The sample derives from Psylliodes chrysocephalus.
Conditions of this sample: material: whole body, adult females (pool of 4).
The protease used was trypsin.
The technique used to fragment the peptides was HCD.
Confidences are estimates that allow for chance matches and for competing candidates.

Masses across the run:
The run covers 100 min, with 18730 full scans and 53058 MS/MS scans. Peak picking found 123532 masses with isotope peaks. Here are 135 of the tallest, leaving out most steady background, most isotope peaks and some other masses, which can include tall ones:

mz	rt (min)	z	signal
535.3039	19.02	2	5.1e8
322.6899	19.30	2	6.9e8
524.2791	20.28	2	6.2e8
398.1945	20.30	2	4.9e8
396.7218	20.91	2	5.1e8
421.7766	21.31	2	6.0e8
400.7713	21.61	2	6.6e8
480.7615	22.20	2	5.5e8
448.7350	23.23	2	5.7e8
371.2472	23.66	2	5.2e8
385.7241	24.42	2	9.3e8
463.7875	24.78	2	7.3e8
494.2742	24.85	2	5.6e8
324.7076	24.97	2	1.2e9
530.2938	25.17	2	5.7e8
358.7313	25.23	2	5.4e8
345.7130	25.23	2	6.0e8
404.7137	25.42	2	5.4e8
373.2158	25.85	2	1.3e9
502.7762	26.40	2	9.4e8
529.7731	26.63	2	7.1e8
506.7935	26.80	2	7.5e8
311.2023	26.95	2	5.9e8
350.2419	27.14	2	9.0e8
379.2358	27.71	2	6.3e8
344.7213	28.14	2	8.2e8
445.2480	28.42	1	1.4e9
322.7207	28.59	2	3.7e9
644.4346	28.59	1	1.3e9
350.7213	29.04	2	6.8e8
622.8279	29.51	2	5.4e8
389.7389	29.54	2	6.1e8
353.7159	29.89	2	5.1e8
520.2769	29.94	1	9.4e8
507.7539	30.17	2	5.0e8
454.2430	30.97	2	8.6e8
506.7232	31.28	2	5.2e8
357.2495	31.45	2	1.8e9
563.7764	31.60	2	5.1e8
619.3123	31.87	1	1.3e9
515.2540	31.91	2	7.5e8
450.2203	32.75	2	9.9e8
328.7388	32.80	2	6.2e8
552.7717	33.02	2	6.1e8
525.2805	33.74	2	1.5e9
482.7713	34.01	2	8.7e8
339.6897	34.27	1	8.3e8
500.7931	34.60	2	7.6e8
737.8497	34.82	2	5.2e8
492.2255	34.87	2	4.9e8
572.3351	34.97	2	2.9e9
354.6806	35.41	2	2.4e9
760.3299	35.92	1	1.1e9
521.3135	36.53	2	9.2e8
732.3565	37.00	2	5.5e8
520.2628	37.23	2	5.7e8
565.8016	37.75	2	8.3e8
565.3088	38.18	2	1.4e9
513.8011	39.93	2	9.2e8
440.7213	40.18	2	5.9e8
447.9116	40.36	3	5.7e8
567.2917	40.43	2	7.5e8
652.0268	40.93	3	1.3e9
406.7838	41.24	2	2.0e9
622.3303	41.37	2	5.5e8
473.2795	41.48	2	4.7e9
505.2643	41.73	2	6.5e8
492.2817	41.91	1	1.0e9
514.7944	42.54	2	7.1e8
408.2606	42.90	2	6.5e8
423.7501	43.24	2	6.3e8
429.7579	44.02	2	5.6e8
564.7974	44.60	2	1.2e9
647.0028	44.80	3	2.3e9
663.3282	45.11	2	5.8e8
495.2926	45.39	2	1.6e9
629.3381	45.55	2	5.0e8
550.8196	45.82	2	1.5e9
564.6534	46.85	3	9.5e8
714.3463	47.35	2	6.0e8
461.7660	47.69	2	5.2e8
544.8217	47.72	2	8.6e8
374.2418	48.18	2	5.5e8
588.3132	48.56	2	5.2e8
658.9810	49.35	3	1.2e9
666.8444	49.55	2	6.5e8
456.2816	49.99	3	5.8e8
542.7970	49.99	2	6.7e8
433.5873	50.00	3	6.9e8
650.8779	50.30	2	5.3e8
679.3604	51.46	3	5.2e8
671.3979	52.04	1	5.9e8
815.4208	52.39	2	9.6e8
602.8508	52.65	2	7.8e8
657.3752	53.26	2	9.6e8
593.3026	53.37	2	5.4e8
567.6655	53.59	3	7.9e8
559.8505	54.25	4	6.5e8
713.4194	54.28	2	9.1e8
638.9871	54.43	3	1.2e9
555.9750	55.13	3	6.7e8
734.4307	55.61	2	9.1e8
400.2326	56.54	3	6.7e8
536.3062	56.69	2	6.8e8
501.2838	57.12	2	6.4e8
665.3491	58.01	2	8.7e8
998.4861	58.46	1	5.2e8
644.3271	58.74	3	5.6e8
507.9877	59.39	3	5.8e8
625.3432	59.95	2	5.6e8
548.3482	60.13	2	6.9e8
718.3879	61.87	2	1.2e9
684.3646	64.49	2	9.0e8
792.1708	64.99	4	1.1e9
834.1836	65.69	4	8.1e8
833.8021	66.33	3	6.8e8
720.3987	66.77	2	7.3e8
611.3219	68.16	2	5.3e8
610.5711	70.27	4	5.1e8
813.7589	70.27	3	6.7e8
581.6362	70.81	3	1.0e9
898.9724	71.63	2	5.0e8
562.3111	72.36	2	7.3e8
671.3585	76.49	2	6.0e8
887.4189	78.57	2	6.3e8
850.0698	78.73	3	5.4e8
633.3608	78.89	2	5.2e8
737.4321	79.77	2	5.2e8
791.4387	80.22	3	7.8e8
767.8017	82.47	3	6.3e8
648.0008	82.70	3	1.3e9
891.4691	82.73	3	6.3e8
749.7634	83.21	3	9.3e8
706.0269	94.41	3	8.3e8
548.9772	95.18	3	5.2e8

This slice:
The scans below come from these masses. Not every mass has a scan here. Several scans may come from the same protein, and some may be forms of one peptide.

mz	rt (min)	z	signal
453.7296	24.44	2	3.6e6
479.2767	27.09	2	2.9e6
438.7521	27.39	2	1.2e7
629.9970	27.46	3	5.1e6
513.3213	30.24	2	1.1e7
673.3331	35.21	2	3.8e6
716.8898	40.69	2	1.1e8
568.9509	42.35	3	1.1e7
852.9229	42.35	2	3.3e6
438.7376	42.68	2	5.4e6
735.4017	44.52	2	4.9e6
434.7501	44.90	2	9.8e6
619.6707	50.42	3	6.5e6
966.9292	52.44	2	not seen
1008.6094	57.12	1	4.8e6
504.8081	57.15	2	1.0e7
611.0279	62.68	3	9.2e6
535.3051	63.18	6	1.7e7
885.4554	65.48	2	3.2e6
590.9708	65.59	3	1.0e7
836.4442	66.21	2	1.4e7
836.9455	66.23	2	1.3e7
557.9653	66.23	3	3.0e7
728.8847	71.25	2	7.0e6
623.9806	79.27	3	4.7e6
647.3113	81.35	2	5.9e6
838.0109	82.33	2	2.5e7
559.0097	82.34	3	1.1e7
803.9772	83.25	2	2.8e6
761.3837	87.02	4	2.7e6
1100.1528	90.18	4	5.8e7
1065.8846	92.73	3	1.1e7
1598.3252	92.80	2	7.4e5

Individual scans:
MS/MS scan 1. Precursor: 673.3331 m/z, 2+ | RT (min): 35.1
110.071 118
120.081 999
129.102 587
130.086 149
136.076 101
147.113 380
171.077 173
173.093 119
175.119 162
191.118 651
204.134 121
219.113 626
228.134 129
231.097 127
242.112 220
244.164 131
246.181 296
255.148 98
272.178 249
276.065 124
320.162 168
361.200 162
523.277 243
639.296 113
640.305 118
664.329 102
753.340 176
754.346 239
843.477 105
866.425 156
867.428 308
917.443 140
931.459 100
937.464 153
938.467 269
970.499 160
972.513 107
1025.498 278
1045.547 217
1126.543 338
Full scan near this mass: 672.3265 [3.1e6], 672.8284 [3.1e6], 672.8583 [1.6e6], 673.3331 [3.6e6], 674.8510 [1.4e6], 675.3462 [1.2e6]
Match: YRTQM[+15.9949]SSTQVK as its M+1 isotope, 35%; or EGEEQLDLEVGK, 25%
The fragments do not clearly separate these candidates.
Peak identities for the first candidate: 129.10 y1-H2O, 147.11 y1, 246.18 y2, 1025.50 y9, 130.09 y1-NH3, 664.33 parent-NH3^2, 136.08 immonium Y

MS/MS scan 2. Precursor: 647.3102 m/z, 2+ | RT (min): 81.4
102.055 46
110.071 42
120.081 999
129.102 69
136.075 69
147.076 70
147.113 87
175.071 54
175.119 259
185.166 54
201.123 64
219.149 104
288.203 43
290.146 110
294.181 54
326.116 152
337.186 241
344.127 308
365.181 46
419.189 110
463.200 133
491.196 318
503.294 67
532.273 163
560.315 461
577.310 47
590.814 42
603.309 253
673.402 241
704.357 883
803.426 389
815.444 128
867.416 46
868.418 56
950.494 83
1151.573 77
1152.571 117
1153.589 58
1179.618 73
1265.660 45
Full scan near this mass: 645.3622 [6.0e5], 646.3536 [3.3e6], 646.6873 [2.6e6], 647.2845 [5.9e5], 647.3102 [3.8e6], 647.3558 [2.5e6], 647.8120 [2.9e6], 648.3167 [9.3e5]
Match: C[+39.9949]SLFVTAIEDR, 70%
Source protein: type I protein arginine methyltransferase (PSYICH_LOCUS11237, A0A9P0D1L1), if the peptide is right
Peak identities: 120.08 immonium F, 704.36 y6, 803.43 y7, 491.20 b4, 344.13 b3, 175.12 y1, 603.31 y5, 532.27 y4, 326.12 b3-H2O, 463.20 a4, 419.19 y3, 290.15 y2, 950.49 y8, 201.12 internal SL, 102.06 immonium E

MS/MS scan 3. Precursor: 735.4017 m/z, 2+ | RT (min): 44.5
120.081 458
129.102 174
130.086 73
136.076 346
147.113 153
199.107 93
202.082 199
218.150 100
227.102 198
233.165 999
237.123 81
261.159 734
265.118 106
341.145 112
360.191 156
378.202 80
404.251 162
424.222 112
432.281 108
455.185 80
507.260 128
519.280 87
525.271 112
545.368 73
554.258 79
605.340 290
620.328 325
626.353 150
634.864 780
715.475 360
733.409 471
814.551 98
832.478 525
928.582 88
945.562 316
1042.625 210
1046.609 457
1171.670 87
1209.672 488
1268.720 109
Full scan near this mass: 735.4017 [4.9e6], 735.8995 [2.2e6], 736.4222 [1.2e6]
Match: SNPENNVGLLTLAK, 99%
Source protein: 26S proteasome non-ATPase regulatory subunit 4 (PSYICH_LOCUS8444, A0A9P0CSQ2)
Peak identities: 634.86 y12^2, 715.48 y7, 1042.63 y10, 202.08 b2, 129.10 y1-H2O, 147.11 y1, 626.35 y12-NH3^2, 341.15 internal NPE, 1268.72 y12, 432.28 y4, 218.15 y2, 928.58 y9, 1171.67 y11, 455.19 internal NPEN, 554.26 internal PENNV, 545.37 y5, 130.09 y1-NH3

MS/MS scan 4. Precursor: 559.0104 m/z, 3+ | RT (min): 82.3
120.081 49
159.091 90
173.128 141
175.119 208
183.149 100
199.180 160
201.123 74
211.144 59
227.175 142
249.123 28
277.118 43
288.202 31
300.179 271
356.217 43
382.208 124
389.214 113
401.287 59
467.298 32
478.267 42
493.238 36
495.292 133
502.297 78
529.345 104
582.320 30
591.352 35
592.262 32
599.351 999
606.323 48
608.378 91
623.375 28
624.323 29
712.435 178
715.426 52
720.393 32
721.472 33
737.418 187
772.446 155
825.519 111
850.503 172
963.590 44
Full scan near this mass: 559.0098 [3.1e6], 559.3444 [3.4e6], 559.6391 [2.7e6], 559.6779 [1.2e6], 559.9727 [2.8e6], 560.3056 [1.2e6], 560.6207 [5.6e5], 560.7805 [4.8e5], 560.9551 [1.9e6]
Match: ILEPGLNILIPIVDR, 99%
Source protein: Band 7 domain-containing protein (PSYICH_LOCUS11807, A0A9P0D6X3)
Peak identities: 599.35 y5, 300.18 y5^2, 175.12 y1, 737.42 b7, 712.44 y6, 850.50 b8, 199.18 a2, 227.18 b2, 495.29 internal PGLNI, 382.21 internal PGLN, 389.21 y3, 825.52 y7, 183.15 internal IP-CO, 608.38 internal PGLNIL, 502.30 y4, 211.14 internal IP, 963.59 b9, 356.22 b3, 720.39 b7-NH3, 582.32 y5-NH3, 623.38 b6
Looks chimeric with: TVFESLDIGWQLLR/3 at m/z 559.64, with 201.12 b2, 288.20 y2, 401.29 y3, 529.35 y4, 715.43 y5, 772.45 y6

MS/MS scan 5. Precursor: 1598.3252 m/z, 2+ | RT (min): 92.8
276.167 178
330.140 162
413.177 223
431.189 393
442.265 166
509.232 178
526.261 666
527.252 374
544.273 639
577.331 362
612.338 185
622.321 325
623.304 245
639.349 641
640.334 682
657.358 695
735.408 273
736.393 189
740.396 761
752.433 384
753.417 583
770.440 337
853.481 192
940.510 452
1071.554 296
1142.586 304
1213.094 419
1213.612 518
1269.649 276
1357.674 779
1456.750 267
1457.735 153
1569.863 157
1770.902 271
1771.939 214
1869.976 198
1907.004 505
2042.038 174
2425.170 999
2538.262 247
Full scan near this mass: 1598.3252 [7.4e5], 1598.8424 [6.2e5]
Match: TNNTLILPANTGDVSNLVSQAMSIYSTITR as its M+1 isotope, 99%
Source protein: Band 7 domain-containing protein (PSYICH_LOCUS11807, A0A9P0D6X3)
Peak identities: 1357.67 y12, 740.40 y6, 657.36 b6, 640.33 b6-NH3, 526.26 b5-H2O, 639.35 b6-H2O, 544.27 b5, 753.42 b7-NH3, 1907.00 b19-H2O, 940.51 y8, 1213.09 y23^2, 431.19 b4, 752.43 b7-H2O, 527.25 b5-NH3, 577.33 y5, 770.44 b7, 1142.59 y10, 1071.55 y9, 1269.65 y24^2, 1770.90 y16, 1456.75 y13, 2538.26 y24, 413.18 b4-H2O, 1869.98 y17, 853.48 y7, 276.17 y2, 2042.04 y19, 442.27 internal NTLI, 330.14 b3

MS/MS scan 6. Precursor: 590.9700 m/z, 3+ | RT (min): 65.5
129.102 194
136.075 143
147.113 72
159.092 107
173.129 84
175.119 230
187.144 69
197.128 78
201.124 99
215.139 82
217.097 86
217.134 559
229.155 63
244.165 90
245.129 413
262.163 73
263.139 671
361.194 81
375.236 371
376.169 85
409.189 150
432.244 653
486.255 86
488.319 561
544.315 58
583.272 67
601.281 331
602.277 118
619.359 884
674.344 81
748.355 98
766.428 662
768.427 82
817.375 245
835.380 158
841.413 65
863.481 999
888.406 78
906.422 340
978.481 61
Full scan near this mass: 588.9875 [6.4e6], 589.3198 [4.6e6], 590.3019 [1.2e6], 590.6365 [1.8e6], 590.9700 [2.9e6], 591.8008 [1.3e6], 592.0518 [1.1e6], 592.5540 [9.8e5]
Match: KEDLDFSAPFMLTVR as its M+2 isotope, 99%
Source protein: type I protein arginine methyltransferase (PSYICH_LOCUS11237, A0A9P0D1L1)
Peak identities: 863.48 y7, 619.36 y5, 766.43 y6, 432.24 y7^2, 488.32 y4, 217.13 internal PF-CO, 245.13 internal PF, 375.24 y3, 906.42 b8, 601.28 b5, 817.38 b7-H2O, 175.12 y1, 835.38 b7, 409.19 b7-H2O^2, 201.12 internal TV, 748.36 b6, 486.26 b4, 376.17 internal PFM, 173.13 internal TV-CO, 215.14 internal LT, 197.13 internal LT-H2O, 888.41 b8-H2O, 187.14 internal LT-CO, 583.27 b5-H2O

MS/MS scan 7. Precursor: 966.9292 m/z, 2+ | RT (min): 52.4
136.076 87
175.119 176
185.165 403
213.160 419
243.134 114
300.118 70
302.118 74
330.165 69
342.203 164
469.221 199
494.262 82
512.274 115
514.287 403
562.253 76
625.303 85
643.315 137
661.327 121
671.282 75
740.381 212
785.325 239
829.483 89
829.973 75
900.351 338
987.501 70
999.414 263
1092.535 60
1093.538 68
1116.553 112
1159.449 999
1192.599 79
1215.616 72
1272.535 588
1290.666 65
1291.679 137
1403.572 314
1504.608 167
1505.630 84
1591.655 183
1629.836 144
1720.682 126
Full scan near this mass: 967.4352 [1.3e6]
Match: VLESTMIC[+57.0215]VDNSDYMR, 99%
Source protein: 26S proteasome non-ATPase regulatory subunit 4 (PSYICH_LOCUS8444, A0A9P0CSQ2)
Peak identities: 1159.45 y9, 1272.54 y10, 213.16 b2, 185.17 a2, 900.35 y7, 1403.57 y11, 999.41 y8, 785.33 y6, 469.22 y3, 1591.66 y13, 175.12 y1, 342.20 b3, 643.32 b6-H2O, 1720.68 y14, 661.33 b6, 512.27 b5-H2O, 243.13 internal LE, 136.08 immonium Y, 671.28 y5, 330.17 internal LES

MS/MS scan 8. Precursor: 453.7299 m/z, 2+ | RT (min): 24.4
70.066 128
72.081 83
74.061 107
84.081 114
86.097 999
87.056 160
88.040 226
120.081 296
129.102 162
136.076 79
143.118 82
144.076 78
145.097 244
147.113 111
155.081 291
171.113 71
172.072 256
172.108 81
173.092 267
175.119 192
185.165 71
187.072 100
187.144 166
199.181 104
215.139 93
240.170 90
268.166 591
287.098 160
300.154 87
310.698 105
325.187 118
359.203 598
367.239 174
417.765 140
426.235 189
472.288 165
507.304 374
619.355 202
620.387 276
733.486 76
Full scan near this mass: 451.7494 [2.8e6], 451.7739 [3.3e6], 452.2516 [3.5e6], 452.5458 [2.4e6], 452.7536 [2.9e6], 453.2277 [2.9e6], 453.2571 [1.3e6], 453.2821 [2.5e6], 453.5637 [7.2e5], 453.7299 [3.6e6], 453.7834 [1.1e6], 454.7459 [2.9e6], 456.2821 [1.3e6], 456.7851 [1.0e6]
Match: NGDFLPSR as its M+1 isotope, 95%
Source protein: 26S proteasome non-ATPase regulatory subunit 4 (PSYICH_LOCUS8444, A0A9P0CSQ2)
Peak identities: 86.10 immonium L/I, 359.20 y3, 120.08 immonium F, 172.07 b2, 88.04 immonium D, 619.36 y5, 175.12 y1, 472.29 y4, 87.06 a1, 287.10 b3, 70.07 immonium P, 144.08 a2

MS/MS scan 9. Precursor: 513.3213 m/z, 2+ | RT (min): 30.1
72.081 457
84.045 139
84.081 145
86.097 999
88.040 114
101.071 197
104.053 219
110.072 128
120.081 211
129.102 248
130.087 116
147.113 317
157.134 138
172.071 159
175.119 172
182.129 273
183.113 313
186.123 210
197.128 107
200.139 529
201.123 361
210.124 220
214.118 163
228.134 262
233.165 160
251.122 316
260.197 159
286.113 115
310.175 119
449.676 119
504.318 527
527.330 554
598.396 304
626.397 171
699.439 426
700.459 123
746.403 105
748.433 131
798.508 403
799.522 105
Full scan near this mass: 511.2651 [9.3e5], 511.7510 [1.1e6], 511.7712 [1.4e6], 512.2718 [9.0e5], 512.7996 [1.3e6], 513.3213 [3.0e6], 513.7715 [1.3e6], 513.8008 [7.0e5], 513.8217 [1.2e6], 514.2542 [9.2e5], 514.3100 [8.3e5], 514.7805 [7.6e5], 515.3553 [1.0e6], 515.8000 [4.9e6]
Match: QVVTGPALIK, 99%
Source protein: type I protein arginine methyltransferase (PSYICH_LOCUS11237, A0A9P0D1L1)
Peak identities: 86.10 immonium L/I, 200.14 a2, 504.32 parent-H2O^2, 72.08 immonium V, 699.44 y7, 798.51 y8, 201.12 internal VT, 147.11 y1, 183.11 internal VT-H2O, 598.40 y6, 228.13 b2, 129.10 y1-H2O, 210.12 b2-H2O, 101.07 a1, 260.20 y2, 84.08 immonium K-NH3, 84.05 immonium Q-NH3, 748.43 b8-H2O, 310.18 b3-NH3, 130.09 y1-NH3

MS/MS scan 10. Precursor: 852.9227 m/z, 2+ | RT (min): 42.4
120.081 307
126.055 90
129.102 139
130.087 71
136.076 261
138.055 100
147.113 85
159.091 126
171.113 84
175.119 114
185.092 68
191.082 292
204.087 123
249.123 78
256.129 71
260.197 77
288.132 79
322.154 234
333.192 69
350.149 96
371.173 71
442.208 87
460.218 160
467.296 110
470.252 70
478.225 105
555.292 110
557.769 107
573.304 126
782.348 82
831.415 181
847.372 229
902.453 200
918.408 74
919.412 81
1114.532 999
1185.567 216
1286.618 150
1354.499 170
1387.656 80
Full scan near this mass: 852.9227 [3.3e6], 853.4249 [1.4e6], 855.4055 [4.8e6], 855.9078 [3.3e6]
Match: IGFTTAPDAPYTHWK, 99%
Source protein: type I protein arginine methyltransferase (PSYICH_LOCUS11237, A0A9P0D1L1)
Peak identities: 1114.53 y9, 120.08 immonium F, 136.08 immonium Y, 1185.57 y10, 902.45 y7, 831.42 y6, 1286.62 y11, 129.10 y1-H2O, 159.09 immonium W, 573.30 b6-H2O, 557.77 y9^2, 147.11 y1, 171.11 b2, 1387.66 y12, 249.12 internal FT, 130.09 y1-NH3, 470.25 y3, 333.19 y2

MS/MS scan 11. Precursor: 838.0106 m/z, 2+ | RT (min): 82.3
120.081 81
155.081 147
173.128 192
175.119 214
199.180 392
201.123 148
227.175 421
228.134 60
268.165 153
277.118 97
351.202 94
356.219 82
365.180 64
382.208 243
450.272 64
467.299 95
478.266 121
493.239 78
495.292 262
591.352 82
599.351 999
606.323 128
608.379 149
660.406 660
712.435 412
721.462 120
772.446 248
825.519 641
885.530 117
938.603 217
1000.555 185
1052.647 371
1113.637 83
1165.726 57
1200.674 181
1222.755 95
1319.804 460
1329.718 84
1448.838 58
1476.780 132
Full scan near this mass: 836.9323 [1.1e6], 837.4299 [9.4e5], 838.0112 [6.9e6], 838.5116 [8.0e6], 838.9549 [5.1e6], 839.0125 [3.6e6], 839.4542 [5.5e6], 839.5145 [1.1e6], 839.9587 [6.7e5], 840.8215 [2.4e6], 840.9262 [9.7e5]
The same neutral mass as scan 4, in a different charge state and at about the same time. The peaks in common include scan 4's b2, b3, y1, y5, y6 and y7.
Match: ILEPGLNILIPIVDR, 99%
Source protein: Band 7 domain-containing protein (PSYICH_LOCUS11807, A0A9P0D6X3)
Peak identities: 599.35 y5, 660.41 y12^2, 825.52 y7, 1319.80 y12, 227.18 b2, 712.44 y6, 199.18 a2, 1052.65 y9, 495.29 internal PGLNI, 382.21 internal PGLN, 938.60 y8, 175.12 y1, 268.17 internal PGL, 608.38 internal PGLNIL, 155.08 internal PG, 1222.76 y11, 356.22 b3, 228.13 internal LN, 1448.84 y13, 1165.73 y10

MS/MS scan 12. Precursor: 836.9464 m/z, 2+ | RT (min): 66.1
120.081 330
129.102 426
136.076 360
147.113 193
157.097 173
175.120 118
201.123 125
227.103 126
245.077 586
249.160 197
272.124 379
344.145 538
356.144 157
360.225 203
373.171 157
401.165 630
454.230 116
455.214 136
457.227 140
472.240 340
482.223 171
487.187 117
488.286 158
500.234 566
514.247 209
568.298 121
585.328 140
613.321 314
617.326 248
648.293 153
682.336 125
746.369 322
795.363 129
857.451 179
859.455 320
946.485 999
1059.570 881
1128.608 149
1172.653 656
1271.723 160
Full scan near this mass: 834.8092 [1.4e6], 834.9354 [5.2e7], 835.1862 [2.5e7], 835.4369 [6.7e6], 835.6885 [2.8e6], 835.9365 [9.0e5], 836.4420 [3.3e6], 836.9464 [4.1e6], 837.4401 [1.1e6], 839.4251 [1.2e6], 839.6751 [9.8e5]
Match: GVDEVIISLEEQNVK as its M+1 isotope, 99%
Source protein: Copper transport protein ATOX1 (PSYICH_LOCUS1878, A0A9P0G3G7)
Peak identities: 946.49 y8, 1059.57 y9, 1172.65 y10, 401.17 b4, 245.08 internal DE, 500.23 b5, 344.15 internal VDE, 129.10 a2, 272.12 b3, 472.24 a5, 746.37 y6, 859.46 y7, 613.32 b6, 617.33 y5, 360.23 y3, 147.11 y1, 157.10 b2, 482.22 b5-H2O, 1271.72 y11, 488.29 y4, 373.17 a4, 457.23 internal DEVI, 585.33 a6, 201.12 internal IS

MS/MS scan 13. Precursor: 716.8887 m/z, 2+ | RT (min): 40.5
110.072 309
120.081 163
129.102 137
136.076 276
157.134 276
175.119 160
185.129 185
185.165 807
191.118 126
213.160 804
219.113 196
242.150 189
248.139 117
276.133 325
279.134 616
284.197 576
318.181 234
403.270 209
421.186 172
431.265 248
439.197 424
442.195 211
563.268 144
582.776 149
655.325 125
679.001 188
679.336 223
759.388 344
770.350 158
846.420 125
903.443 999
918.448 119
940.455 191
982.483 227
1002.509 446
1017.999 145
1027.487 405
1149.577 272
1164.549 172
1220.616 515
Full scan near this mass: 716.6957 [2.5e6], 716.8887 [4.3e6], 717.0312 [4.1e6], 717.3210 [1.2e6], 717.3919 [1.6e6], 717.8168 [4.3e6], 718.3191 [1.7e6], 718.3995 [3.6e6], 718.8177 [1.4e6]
Match: IVAFVGSPVASEEK, 99%
Source protein: 26S proteasome non-ATPase regulatory subunit 4 (PSYICH_LOCUS8444, A0A9P0CSQ2)
Peak identities: 903.44 y9, 185.17 a2, 213.16 b2, 284.20 b3, 1220.62 y12, 1002.51 y10, 759.39 y7, 1149.58 y11, 431.27 b4, 318.18 internal VAF, 403.27 a4, 219.11 internal AF, 120.08 immonium F, 563.27 y5, 129.10 y1-H2O, 191.12 internal AF-CO, 846.42 y8

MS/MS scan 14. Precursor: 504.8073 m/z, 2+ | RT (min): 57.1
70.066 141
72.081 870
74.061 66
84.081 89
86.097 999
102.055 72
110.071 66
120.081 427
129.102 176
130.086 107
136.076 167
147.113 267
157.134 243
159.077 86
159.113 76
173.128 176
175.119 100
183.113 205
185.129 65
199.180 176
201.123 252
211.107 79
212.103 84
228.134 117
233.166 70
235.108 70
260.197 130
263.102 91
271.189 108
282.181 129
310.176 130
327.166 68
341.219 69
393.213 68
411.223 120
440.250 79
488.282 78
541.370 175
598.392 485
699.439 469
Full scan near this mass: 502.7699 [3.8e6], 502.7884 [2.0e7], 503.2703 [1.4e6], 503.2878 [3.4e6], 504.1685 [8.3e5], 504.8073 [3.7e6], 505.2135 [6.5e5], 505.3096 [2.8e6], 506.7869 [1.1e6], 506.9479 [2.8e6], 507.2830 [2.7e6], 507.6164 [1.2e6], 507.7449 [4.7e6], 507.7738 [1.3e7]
Compared with scan 9, the neutral mass is about 17.03 Da lighter. The peaks in common include scan 9's y1, y2, y6 and y7. Shifted by that mass: that scan's b2 to 211.11.
Match: [-17.0265]-QVVTGPALIK, 99%
Source protein: type I protein arginine methyltransferase (PSYICH_LOCUS11237, A0A9P0D1L1)
Peak identities: 86.10 immonium L/I, 72.08 immonium V, 598.39 y6, 699.44 y7, 147.11 y1, 201.12 internal VT, 157.13 internal AL-CO, 183.11 a2, 173.13 internal VT-CO, 129.10 y1-H2O, 541.37 y5, 70.07 immonium P, 260.20 y2, 310.18 b3, 282.18 a3, 411.22 b4, 271.19 y5^2, 130.09 y1-NH3, 84.08 immonium K-NH3, 159.08 internal TG, 211.11 b2, 341.22 y7-H2O^2, 327.17 internal TGPA, 393.21 b4-H2O, 74.06 immonium T, 185.13 internal AL

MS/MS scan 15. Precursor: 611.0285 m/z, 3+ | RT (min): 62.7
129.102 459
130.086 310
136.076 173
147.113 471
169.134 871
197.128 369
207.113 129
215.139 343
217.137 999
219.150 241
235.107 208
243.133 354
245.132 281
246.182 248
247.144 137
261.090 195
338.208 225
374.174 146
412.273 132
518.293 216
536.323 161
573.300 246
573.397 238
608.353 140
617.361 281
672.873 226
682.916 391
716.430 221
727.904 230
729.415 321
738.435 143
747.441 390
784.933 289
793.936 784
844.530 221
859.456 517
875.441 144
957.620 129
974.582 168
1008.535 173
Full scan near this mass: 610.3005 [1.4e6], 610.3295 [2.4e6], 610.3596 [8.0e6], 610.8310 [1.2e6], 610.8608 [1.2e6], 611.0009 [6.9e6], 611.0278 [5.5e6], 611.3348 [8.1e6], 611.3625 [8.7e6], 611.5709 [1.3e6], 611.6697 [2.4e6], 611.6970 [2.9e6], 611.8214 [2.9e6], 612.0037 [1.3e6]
Match: [-17.0265]-QIIEANKLDHIITIVK, 90%
Source protein: type I protein arginine methyltransferase (PSYICH_LOCUS11237, A0A9P0D1L1)
Peak identities: 147.11 y1, 129.10 y1-H2O, 682.92 y12^2, 747.44 y13^2, 197.13 a2, 130.09 y1-NH3, 784.93 b14-NH3^2, 246.18 y2, 573.30 b10^2, 573.40 y5, 727.90 b13-H2O^2, 338.21 b3, 1008.54 b9, 536.32 y14^3, 738.44 y13-H2O^2, 412.27 y7^2, 207.11 b2-H2O
Looks chimeric with: IMELEEELKVVGNSLK/3 at m/z 611.00, with 245.13 b2, 374.17 b3, 518.29 y5, 617.36 y6, 716.43 y7, 844.53 y8

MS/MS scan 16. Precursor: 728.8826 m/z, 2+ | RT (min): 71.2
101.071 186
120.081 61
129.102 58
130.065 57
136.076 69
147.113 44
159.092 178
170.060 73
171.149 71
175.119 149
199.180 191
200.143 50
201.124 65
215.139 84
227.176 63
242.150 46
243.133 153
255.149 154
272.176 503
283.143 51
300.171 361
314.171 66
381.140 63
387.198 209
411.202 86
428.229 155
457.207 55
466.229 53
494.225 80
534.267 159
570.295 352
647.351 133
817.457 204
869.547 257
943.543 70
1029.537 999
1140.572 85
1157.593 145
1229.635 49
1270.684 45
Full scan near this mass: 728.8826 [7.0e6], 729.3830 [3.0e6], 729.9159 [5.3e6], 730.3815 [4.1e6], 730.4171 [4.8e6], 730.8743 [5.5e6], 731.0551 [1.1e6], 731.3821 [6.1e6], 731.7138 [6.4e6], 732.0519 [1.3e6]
Match: WLQPDGLLFPDR, 98%
Source protein: type I protein arginine methyltransferase (PSYICH_LOCUS11237, A0A9P0D1L1)
Peak identities: 1029.54 y9, 272.18 a2, 300.17 b2, 570.30 y10-H2O^2, 387.20 y3, 817.46 y7, 199.18 internal LL-CO, 101.07 immonium Q, 159.09 immonium W, 534.27 y4, 428.23 b3, 175.12 y1, 1157.59 y10, 647.35 y5, 411.20 b3-NH3, 1140.57 y10-NH3, 227.18 internal LL, 120.08 immonium F, 242.15 internal LQ, 1270.68 y11

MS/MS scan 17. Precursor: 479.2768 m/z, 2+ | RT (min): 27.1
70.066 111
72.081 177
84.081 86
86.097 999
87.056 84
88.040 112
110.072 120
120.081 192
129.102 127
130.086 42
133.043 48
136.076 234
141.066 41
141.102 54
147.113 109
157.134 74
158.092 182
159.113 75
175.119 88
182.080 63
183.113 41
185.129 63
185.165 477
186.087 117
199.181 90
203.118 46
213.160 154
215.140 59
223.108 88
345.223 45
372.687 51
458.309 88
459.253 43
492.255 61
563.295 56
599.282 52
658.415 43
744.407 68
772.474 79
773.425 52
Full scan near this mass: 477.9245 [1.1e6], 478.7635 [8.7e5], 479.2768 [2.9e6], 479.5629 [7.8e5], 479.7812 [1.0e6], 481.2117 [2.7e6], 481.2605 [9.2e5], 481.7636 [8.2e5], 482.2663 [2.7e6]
Match: NANTVLGLR, 99%
Source protein: Proton channel OtopLc (PSYICH_LOCUS4108, A0A9P0CM87)
Peak identities: 86.10 immonium L/I, 158.09 a2, 72.08 immonium V, 186.09 b2, 458.31 y4, 175.12 y1, 87.06 a1, 772.47 y7, 345.22 y3, 658.42 y6

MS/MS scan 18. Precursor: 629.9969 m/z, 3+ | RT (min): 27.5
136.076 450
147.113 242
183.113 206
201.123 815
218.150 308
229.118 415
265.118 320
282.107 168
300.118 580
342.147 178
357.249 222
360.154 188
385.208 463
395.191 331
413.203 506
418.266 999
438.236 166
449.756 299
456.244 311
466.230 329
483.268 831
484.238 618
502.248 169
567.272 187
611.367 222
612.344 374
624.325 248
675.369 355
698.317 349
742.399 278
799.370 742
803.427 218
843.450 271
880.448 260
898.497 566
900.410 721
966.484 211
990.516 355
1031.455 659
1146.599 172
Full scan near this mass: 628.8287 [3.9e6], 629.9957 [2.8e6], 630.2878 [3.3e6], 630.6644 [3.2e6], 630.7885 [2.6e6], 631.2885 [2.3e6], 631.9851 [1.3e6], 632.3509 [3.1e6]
Match: KNEEIQGVFTMKPNPR, 90%
Source protein: type I protein arginine methyltransferase (PSYICH_LOCUS11237, A0A9P0D1L1)
Peak identities: 483.27 y4, 990.52 y8, 742.40 y6, 843.45 y7, 880.45 y15^2, 624.33 parent-NH3^3, 611.37 y5, 1146.60 b10
Looks chimeric with: EVMTTMEQYK/2 at m/z 630.29, with 147.11 y1, 229.12 b2, 438.24 y3, 698.32 y5, 799.37 y6, 900.41 y7, 1031.46 y8

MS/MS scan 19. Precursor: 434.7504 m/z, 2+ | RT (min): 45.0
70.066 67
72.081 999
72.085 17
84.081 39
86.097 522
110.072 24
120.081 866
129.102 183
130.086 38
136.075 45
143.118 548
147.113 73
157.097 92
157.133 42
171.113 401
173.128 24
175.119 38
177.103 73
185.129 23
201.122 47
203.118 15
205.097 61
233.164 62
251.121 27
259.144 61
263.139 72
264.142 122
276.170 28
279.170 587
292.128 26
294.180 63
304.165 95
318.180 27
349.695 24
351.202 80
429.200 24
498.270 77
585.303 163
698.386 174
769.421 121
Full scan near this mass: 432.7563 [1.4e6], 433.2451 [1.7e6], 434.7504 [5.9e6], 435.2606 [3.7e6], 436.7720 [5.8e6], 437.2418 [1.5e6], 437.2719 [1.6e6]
Match: VALSFGFK, 99%
Source protein: ATP-dependent RNA helicase (PSYICH_LOCUS8768, A0A9P0CWW1)
Peak identities: 72.08 immonium V, 120.08 immonium F, 143.12 a2, 86.10 immonium L/I, 171.11 b2, 129.10 y1-H2O, 698.39 y6, 585.30 y5, 769.42 y7, 351.20 y3, 498.27 y4, 147.11 y1, 177.10 internal FG-CO, 294.18 y2, 205.10 internal FG, 201.12 internal LS, 157.13 internal AL-CO, 84.08 immonium K-NH3, 130.09 y1-NH3, 276.17 y2-H2O, 292.13 internal SFG, 173.13 internal LS-CO, 349.70 y6^2, 185.13 internal AL

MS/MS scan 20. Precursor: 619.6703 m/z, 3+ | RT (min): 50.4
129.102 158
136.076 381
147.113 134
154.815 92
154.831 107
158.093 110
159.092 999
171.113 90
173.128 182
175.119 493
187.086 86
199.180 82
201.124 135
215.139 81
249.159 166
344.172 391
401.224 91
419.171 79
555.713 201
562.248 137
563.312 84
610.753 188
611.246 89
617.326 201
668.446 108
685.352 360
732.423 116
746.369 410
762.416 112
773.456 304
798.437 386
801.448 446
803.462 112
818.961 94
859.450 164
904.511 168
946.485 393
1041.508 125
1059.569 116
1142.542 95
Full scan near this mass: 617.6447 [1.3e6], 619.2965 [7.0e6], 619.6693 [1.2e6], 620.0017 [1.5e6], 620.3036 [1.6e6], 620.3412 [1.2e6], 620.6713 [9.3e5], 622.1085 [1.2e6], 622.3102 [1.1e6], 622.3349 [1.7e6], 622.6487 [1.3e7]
Match: GKGVDEVIISLEEQNVK, 90%
Source protein: Copper transport protein ATOX1 (PSYICH_LOCUS1878, A0A9P0G3G7)
Peak identities: 746.37 y6, 946.49 y8, 798.44 b8, 685.35 b7, 617.33 y5, 859.45 y7, 129.10 y1-H2O, 147.11 y1, 1059.57 y9

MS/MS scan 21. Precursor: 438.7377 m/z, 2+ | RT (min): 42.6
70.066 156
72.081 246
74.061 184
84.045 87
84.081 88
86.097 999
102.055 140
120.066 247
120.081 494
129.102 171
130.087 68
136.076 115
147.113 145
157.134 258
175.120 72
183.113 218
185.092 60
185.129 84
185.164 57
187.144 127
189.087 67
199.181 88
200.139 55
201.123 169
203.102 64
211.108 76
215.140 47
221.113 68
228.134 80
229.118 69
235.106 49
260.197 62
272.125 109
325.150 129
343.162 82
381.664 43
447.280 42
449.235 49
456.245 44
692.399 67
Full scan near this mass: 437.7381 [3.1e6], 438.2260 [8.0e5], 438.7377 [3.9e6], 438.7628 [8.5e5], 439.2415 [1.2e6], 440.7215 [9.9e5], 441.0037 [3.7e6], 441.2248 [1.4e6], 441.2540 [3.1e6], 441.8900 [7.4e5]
Match: EVNLISTT, 80%
Source protein: Copper transport protein ATOX1 (PSYICH_LOCUS1878, A0A9P0G3G7), if the peptide is right
Peak identities: 86.10 immonium L/I, 120.07 y1, 72.08 immonium V, 74.06 immonium T, 201.12 a2, 102.06 a1, 325.15 b3-H2O, 84.05 immonium E-H2O, 343.16 b3, 228.13 internal NL, 211.11 b2-H2O, 229.12 b2, 221.11 y2, 189.09 internal ST, 203.10 y2-H2O, 200.14 internal NL-CO, 456.25 b4

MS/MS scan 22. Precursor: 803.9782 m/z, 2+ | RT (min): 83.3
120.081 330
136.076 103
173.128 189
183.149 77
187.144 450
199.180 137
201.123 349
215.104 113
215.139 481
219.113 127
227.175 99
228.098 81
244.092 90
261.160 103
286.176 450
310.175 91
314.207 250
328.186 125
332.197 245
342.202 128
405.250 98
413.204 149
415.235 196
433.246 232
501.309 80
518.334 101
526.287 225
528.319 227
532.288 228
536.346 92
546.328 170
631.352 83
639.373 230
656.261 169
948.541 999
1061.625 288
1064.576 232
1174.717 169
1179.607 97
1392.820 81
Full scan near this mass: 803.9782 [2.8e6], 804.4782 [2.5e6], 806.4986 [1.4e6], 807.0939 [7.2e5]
Match: TLAFLIPTVDLIYK, 99%
Source protein: ATP-dependent RNA helicase (PSYICH_LOCUS8768, A0A9P0CWW1)
Peak identities: 948.54 y8, 215.14 b2, 286.18 b3, 187.14 a2, 201.12 internal TV, 120.08 immonium F, 1061.63 y9, 332.20 internal LAF, 433.25 b4, 639.37 internal PTVDLI, 528.32 b5-H2O, 526.29 internal PTVDL, 415.24 b4-H2O, 173.13 internal TV-CO, 546.33 b5, 1174.72 y10, 413.20 internal PTVD, 199.18 internal LI-CO, 342.20 internal DLI, 219.11 internal AF, 328.19 internal VDL, 215.10 internal VD, 261.16 internal FL, 136.08 immonium Y, 518.33 y4-H2O, 227.18 internal LI, 405.25 y3-H2O, 536.35 y4, 310.18 y2, 1392.82 y12

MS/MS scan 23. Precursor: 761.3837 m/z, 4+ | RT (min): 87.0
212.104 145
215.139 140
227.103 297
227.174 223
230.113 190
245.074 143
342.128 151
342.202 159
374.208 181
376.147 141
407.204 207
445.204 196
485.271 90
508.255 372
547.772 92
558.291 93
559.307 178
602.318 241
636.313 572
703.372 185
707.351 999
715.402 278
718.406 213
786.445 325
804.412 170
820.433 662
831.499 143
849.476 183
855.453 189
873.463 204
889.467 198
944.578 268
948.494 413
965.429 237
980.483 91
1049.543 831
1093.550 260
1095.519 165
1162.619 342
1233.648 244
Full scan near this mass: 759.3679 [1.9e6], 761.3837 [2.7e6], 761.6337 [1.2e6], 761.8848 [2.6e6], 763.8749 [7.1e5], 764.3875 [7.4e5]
Match: IIDPYLASYGVEDPEFAITQLAQTTMR, 99%
Source protein: Band 7 domain-containing protein (PSYICH_LOCUS11807, A0A9P0D6X3)
Peak identities: 707.35 y6, 1049.54 y9, 820.43 y7, 636.31 y5, 948.49 y8, 508.26 y4, 1162.62 y10, 786.45 b7, 227.10 internal PE, 715.40 b6, 1093.55 b10, 1233.65 y11, 602.32 b5, 227.17 b2, 407.20 y3, 873.46 b8, 445.20 internal PEFA, 230.11 internal TQ, 855.45 b8-H2O, 374.21 internal PYL, 342.20 b3, 342.13 internal EDP, 212.10 internal TQ-H2O, 376.15 internal DPY, 215.14 internal IT, 558.29 internal PEFAI

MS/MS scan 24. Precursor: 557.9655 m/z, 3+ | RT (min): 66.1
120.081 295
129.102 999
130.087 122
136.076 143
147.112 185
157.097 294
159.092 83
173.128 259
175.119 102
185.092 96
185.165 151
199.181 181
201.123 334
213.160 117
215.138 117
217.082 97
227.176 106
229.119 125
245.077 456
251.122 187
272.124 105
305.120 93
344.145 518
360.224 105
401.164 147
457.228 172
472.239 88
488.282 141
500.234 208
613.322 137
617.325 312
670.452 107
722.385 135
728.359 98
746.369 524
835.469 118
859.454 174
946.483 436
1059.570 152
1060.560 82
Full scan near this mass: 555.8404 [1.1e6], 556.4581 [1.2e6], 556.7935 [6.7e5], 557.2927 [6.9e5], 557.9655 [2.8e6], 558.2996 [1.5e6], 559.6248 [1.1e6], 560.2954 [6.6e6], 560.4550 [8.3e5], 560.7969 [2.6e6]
Compared with scan 20, the neutral mass is about 185.11 Da lighter. Shared peaks include that scan's y1, y5, y6, y7, y8 and y9. Shifted by that mass: that scan's b7 to 500.23 (b5 here), b8 to 613.32 (b6 here).
Match: GVDEVIISLEEQNVK, 99%
Source protein: Copper transport protein ATOX1 (PSYICH_LOCUS1878, A0A9P0G3G7)
Peak identities: 129.10 a2, 746.37 y6, 344.15 internal VDE, 245.08 internal DE, 946.48 y8, 201.12 internal IS, 617.33 y5, 157.10 b2, 173.13 internal IS-CO, 500.23 b5, 147.11 y1, 199.18 internal II-CO, 859.45 y7, 457.23 internal DEVI, 1059.57 y9, 185.17 internal VI-CO, 401.16 b4, 488.28 y4, 613.32 b6, 229.12 internal EV, 130.09 y1-NH3, 213.16 internal VI, 227.18 internal II, 360.22 y3, 272.12 b3, 728.36 y6-H2O, 217.08 internal DE-CO, 472.24 a5

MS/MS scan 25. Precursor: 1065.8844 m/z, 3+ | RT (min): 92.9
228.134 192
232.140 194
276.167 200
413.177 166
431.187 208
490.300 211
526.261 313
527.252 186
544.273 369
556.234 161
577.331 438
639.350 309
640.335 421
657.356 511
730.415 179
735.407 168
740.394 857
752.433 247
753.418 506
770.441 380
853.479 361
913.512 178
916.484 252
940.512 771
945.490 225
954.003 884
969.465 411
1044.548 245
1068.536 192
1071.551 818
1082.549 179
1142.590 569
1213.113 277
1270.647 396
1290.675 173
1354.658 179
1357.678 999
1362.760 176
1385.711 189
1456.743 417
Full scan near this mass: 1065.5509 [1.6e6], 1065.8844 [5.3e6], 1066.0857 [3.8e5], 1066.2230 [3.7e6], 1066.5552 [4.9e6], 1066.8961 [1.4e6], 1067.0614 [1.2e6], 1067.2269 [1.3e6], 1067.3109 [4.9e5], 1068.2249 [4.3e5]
Match: TNNTLILPANTGDVSNLVSQAMSIYSTITR as its M+1 isotope, 98%
Source protein: Band 7 domain-containing protein (PSYICH_LOCUS11807, A0A9P0D6X3)
Peak identities: 1357.68 y12, 740.39 y6, 1071.55 y9, 940.51 y8, 1142.59 y10, 657.36 b6, 753.42 b7-NH3, 577.33 y5, 640.34 b6-NH3, 1456.74 y13, 1270.65 y11, 770.44 b7, 544.27 b5, 853.48 y7, 526.26 b5-H2O, 639.35 b6-H2O, 1213.11 y23^2, 752.43 b7-H2O, 490.30 y4, 431.19 b4, 276.17 y2, 228.13 internal NL, 527.25 b5-NH3, 413.18 b4-H2O, 556.23 internal PANTGD

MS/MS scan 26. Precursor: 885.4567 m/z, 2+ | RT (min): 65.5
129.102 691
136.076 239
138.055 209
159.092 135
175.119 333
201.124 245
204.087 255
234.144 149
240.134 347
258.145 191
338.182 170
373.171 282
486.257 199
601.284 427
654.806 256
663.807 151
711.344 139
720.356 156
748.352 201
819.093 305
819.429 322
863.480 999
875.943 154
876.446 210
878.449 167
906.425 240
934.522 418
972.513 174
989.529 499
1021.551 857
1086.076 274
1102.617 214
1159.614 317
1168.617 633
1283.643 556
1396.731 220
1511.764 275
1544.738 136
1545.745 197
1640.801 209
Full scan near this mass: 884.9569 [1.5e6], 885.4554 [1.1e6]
Match: KEDLDFSAPFMLTVR as its M+1 isotope, 99%
Source protein: type I protein arginine methyltransferase (PSYICH_LOCUS11237, A0A9P0D1L1)
Peak identities: 863.48 y7, 1021.55 y9, 1168.62 y10, 1283.64 y11, 601.28 b5, 934.52 y8, 240.13 b2-H2O, 175.12 y1, 373.17 b3, 1511.76 y13, 201.12 internal TV, 906.43 b8, 1396.73 y12, 876.45 parent-NH3^2, 1640.80 y14, 748.35 b6, 486.26 b4, 258.15 b2, 720.36 a6, 875.94 parent-H2O^2

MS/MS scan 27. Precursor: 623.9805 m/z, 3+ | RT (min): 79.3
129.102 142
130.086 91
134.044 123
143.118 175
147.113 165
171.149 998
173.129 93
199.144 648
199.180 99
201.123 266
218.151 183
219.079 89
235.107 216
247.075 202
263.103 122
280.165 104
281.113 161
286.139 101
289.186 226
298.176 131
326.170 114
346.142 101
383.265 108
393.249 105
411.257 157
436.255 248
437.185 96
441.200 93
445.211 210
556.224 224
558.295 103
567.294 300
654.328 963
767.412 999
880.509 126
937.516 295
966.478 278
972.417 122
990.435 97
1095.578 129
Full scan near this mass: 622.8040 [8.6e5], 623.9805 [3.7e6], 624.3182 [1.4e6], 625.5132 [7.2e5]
Match: VVMDIGC[+57.0215]GTGILSMFAAK, 99%
Source protein: type I protein arginine methyltransferase (PSYICH_LOCUS11237, A0A9P0D1L1)
Peak identities: 767.41 y7, 171.15 a2, 654.33 y6, 199.14 b2, 567.29 y5, 937.52 y9, 201.12 y2-NH3, 436.26 y4, 289.19 y3, 445.21 b4, 247.08 internal MD, 218.15 y2, 147.11 y1, 129.10 y1-H2O, 1095.58 y11, 558.30 b5, 286.14 internal DIG, 346.14 internal VMD, 990.44 b10, 437.19 internal SMFA, 130.09 y1-NH3, 219.08 internal SM

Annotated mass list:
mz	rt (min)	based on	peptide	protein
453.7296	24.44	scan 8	NGDFLPSR as its M+1 isotope	26S proteasome non-ATPase regulatory subunit 4 (A0A9P0CSQ2)
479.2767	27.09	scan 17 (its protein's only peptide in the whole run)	NANTVLGLR	Proton channel OtopLc (A0A9P0CM87) (rests on one peptide)
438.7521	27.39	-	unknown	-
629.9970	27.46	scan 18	KNEEIQGVFTMKPNPR	type I protein arginine methyltransferase (A0A9P0D1L1)
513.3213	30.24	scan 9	QVVTGPALIK	type I protein arginine methyltransferase (A0A9P0D1L1)
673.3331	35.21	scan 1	YRTQM[+15.9949]SSTQVK as its M+1 isotope (only a guess)	-
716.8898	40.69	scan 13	IVAFVGSPVASEEK	26S proteasome non-ATPase regulatory subunit 4 (A0A9P0CSQ2)
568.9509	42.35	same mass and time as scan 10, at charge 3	IGFTTAPDAPYTHWK	type I protein arginine methyltransferase (A0A9P0D1L1)
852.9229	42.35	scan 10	IGFTTAPDAPYTHWK	type I protein arginine methyltransferase (A0A9P0D1L1)
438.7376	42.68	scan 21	EVNLISTT (uncertain)	Copper transport protein ATOX1 (A0A9P0G3G7), if the peptide is right
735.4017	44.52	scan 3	SNPENNVGLLTLAK	26S proteasome non-ATPase regulatory subunit 4 (A0A9P0CSQ2)
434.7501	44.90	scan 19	VALSFGFK	ATP-dependent RNA helicase (A0A9P0CWW1)
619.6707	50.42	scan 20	GKGVDEVIISLEEQNVK	Copper transport protein ATOX1 (A0A9P0G3G7)
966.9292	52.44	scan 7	VLESTMIC[+57.0215]VDNSDYMR	26S proteasome non-ATPase regulatory subunit 4 (A0A9P0CSQ2)
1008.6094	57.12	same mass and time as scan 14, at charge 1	[-17.0265]-QVVTGPALIK	type I protein arginine methyltransferase (A0A9P0D1L1)
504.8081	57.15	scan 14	[-17.0265]-QVVTGPALIK	type I protein arginine methyltransferase (A0A9P0D1L1)
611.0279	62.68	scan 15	[-17.0265]-QIIEANKLDHIITIVK	type I protein arginine methyltransferase (A0A9P0D1L1)
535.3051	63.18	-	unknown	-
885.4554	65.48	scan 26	KEDLDFSAPFMLTVR as its M+1 isotope	type I protein arginine methyltransferase (A0A9P0D1L1)
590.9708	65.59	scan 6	KEDLDFSAPFMLTVR as its M+2 isotope	type I protein arginine methyltransferase (A0A9P0D1L1)
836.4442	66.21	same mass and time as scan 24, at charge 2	GVDEVIISLEEQNVK	Copper transport protein ATOX1 (A0A9P0G3G7)
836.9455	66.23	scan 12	GVDEVIISLEEQNVK as its M+1 isotope	Copper transport protein ATOX1 (A0A9P0G3G7)
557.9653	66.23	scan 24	GVDEVIISLEEQNVK	Copper transport protein ATOX1 (A0A9P0G3G7)
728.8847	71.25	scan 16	WLQPDGLLFPDR	type I protein arginine methyltransferase (A0A9P0D1L1)
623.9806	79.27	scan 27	VVMDIGC[+57.0215]GTGILSMFAAK	type I protein arginine methyltransferase (A0A9P0D1L1)
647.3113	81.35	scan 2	C[+39.9949]SLFVTAIEDR (uncertain)	type I protein arginine methyltransferase (A0A9P0D1L1), if the peptide is right
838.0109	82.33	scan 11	ILEPGLNILIPIVDR	Band 7 domain-containing protein (A0A9P0D6X3)
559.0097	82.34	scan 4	ILEPGLNILIPIVDR	Band 7 domain-containing protein (A0A9P0D6X3)
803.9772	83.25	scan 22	TLAFLIPTVDLIYK	ATP-dependent RNA helicase (A0A9P0CWW1)
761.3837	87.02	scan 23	IIDPYLASYGVEDPEFAITQLAQTTMR	Band 7 domain-containing protein (A0A9P0D6X3)
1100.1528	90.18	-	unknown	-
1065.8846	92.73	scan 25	TNNTLILPANTGDVSNLVSQAMSIYSTITR as its M+1 isotope	Band 7 domain-containing protein (A0A9P0D6X3)
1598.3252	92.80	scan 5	TNNTLILPANTGDVSNLVSQAMSIYSTITR as its M+1 isotope	Band 7 domain-containing protein (A0A9P0D6X3)

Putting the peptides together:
- Scans 3, 7, 8 and 13: 4 peptides of 26S proteasome non-ATPase regulatory subunit 4 (PSYICH_LOCUS8444, A0A9P0CSQ2). These scans cover residues 2-25, 43-56 and 108-121 of its 379 residues.
- Scans 4, 5, 11, 23 and 25: 3 peptides of Band 7 domain-containing protein (PSYICH_LOCUS11807, A0A9P0D6X3). These scans cover residues 59-73, 110-136 and 293-322 of its 368 residues.
- Scans 6, 9, 10, 14, 15, 16, 18, 26 and 27: 7 peptides of type I protein arginine methyltransferase (PSYICH_LOCUS11237, A0A9P0D1L1). These scans cover residues 118-135, 155-170, 213-224, 273-282, 291-305, 328-342 and 356-371 of its 400 residues. Scan 2 may belong here too.
- Scans 12, 20 and 24: 2 peptides of Copper transport protein ATOX1 (PSYICH_LOCUS1878, A0A9P0G3G7). These scans cover residues 29-45 of its 72 residues. Scan 21 may belong here too.
- Scans 19 and 22: 2 peptides of ATP-dependent RNA helicase (PSYICH_LOCUS8768, A0A9P0CWW1). These scans cover residues 195-208 and 574-581 of its 620 residues.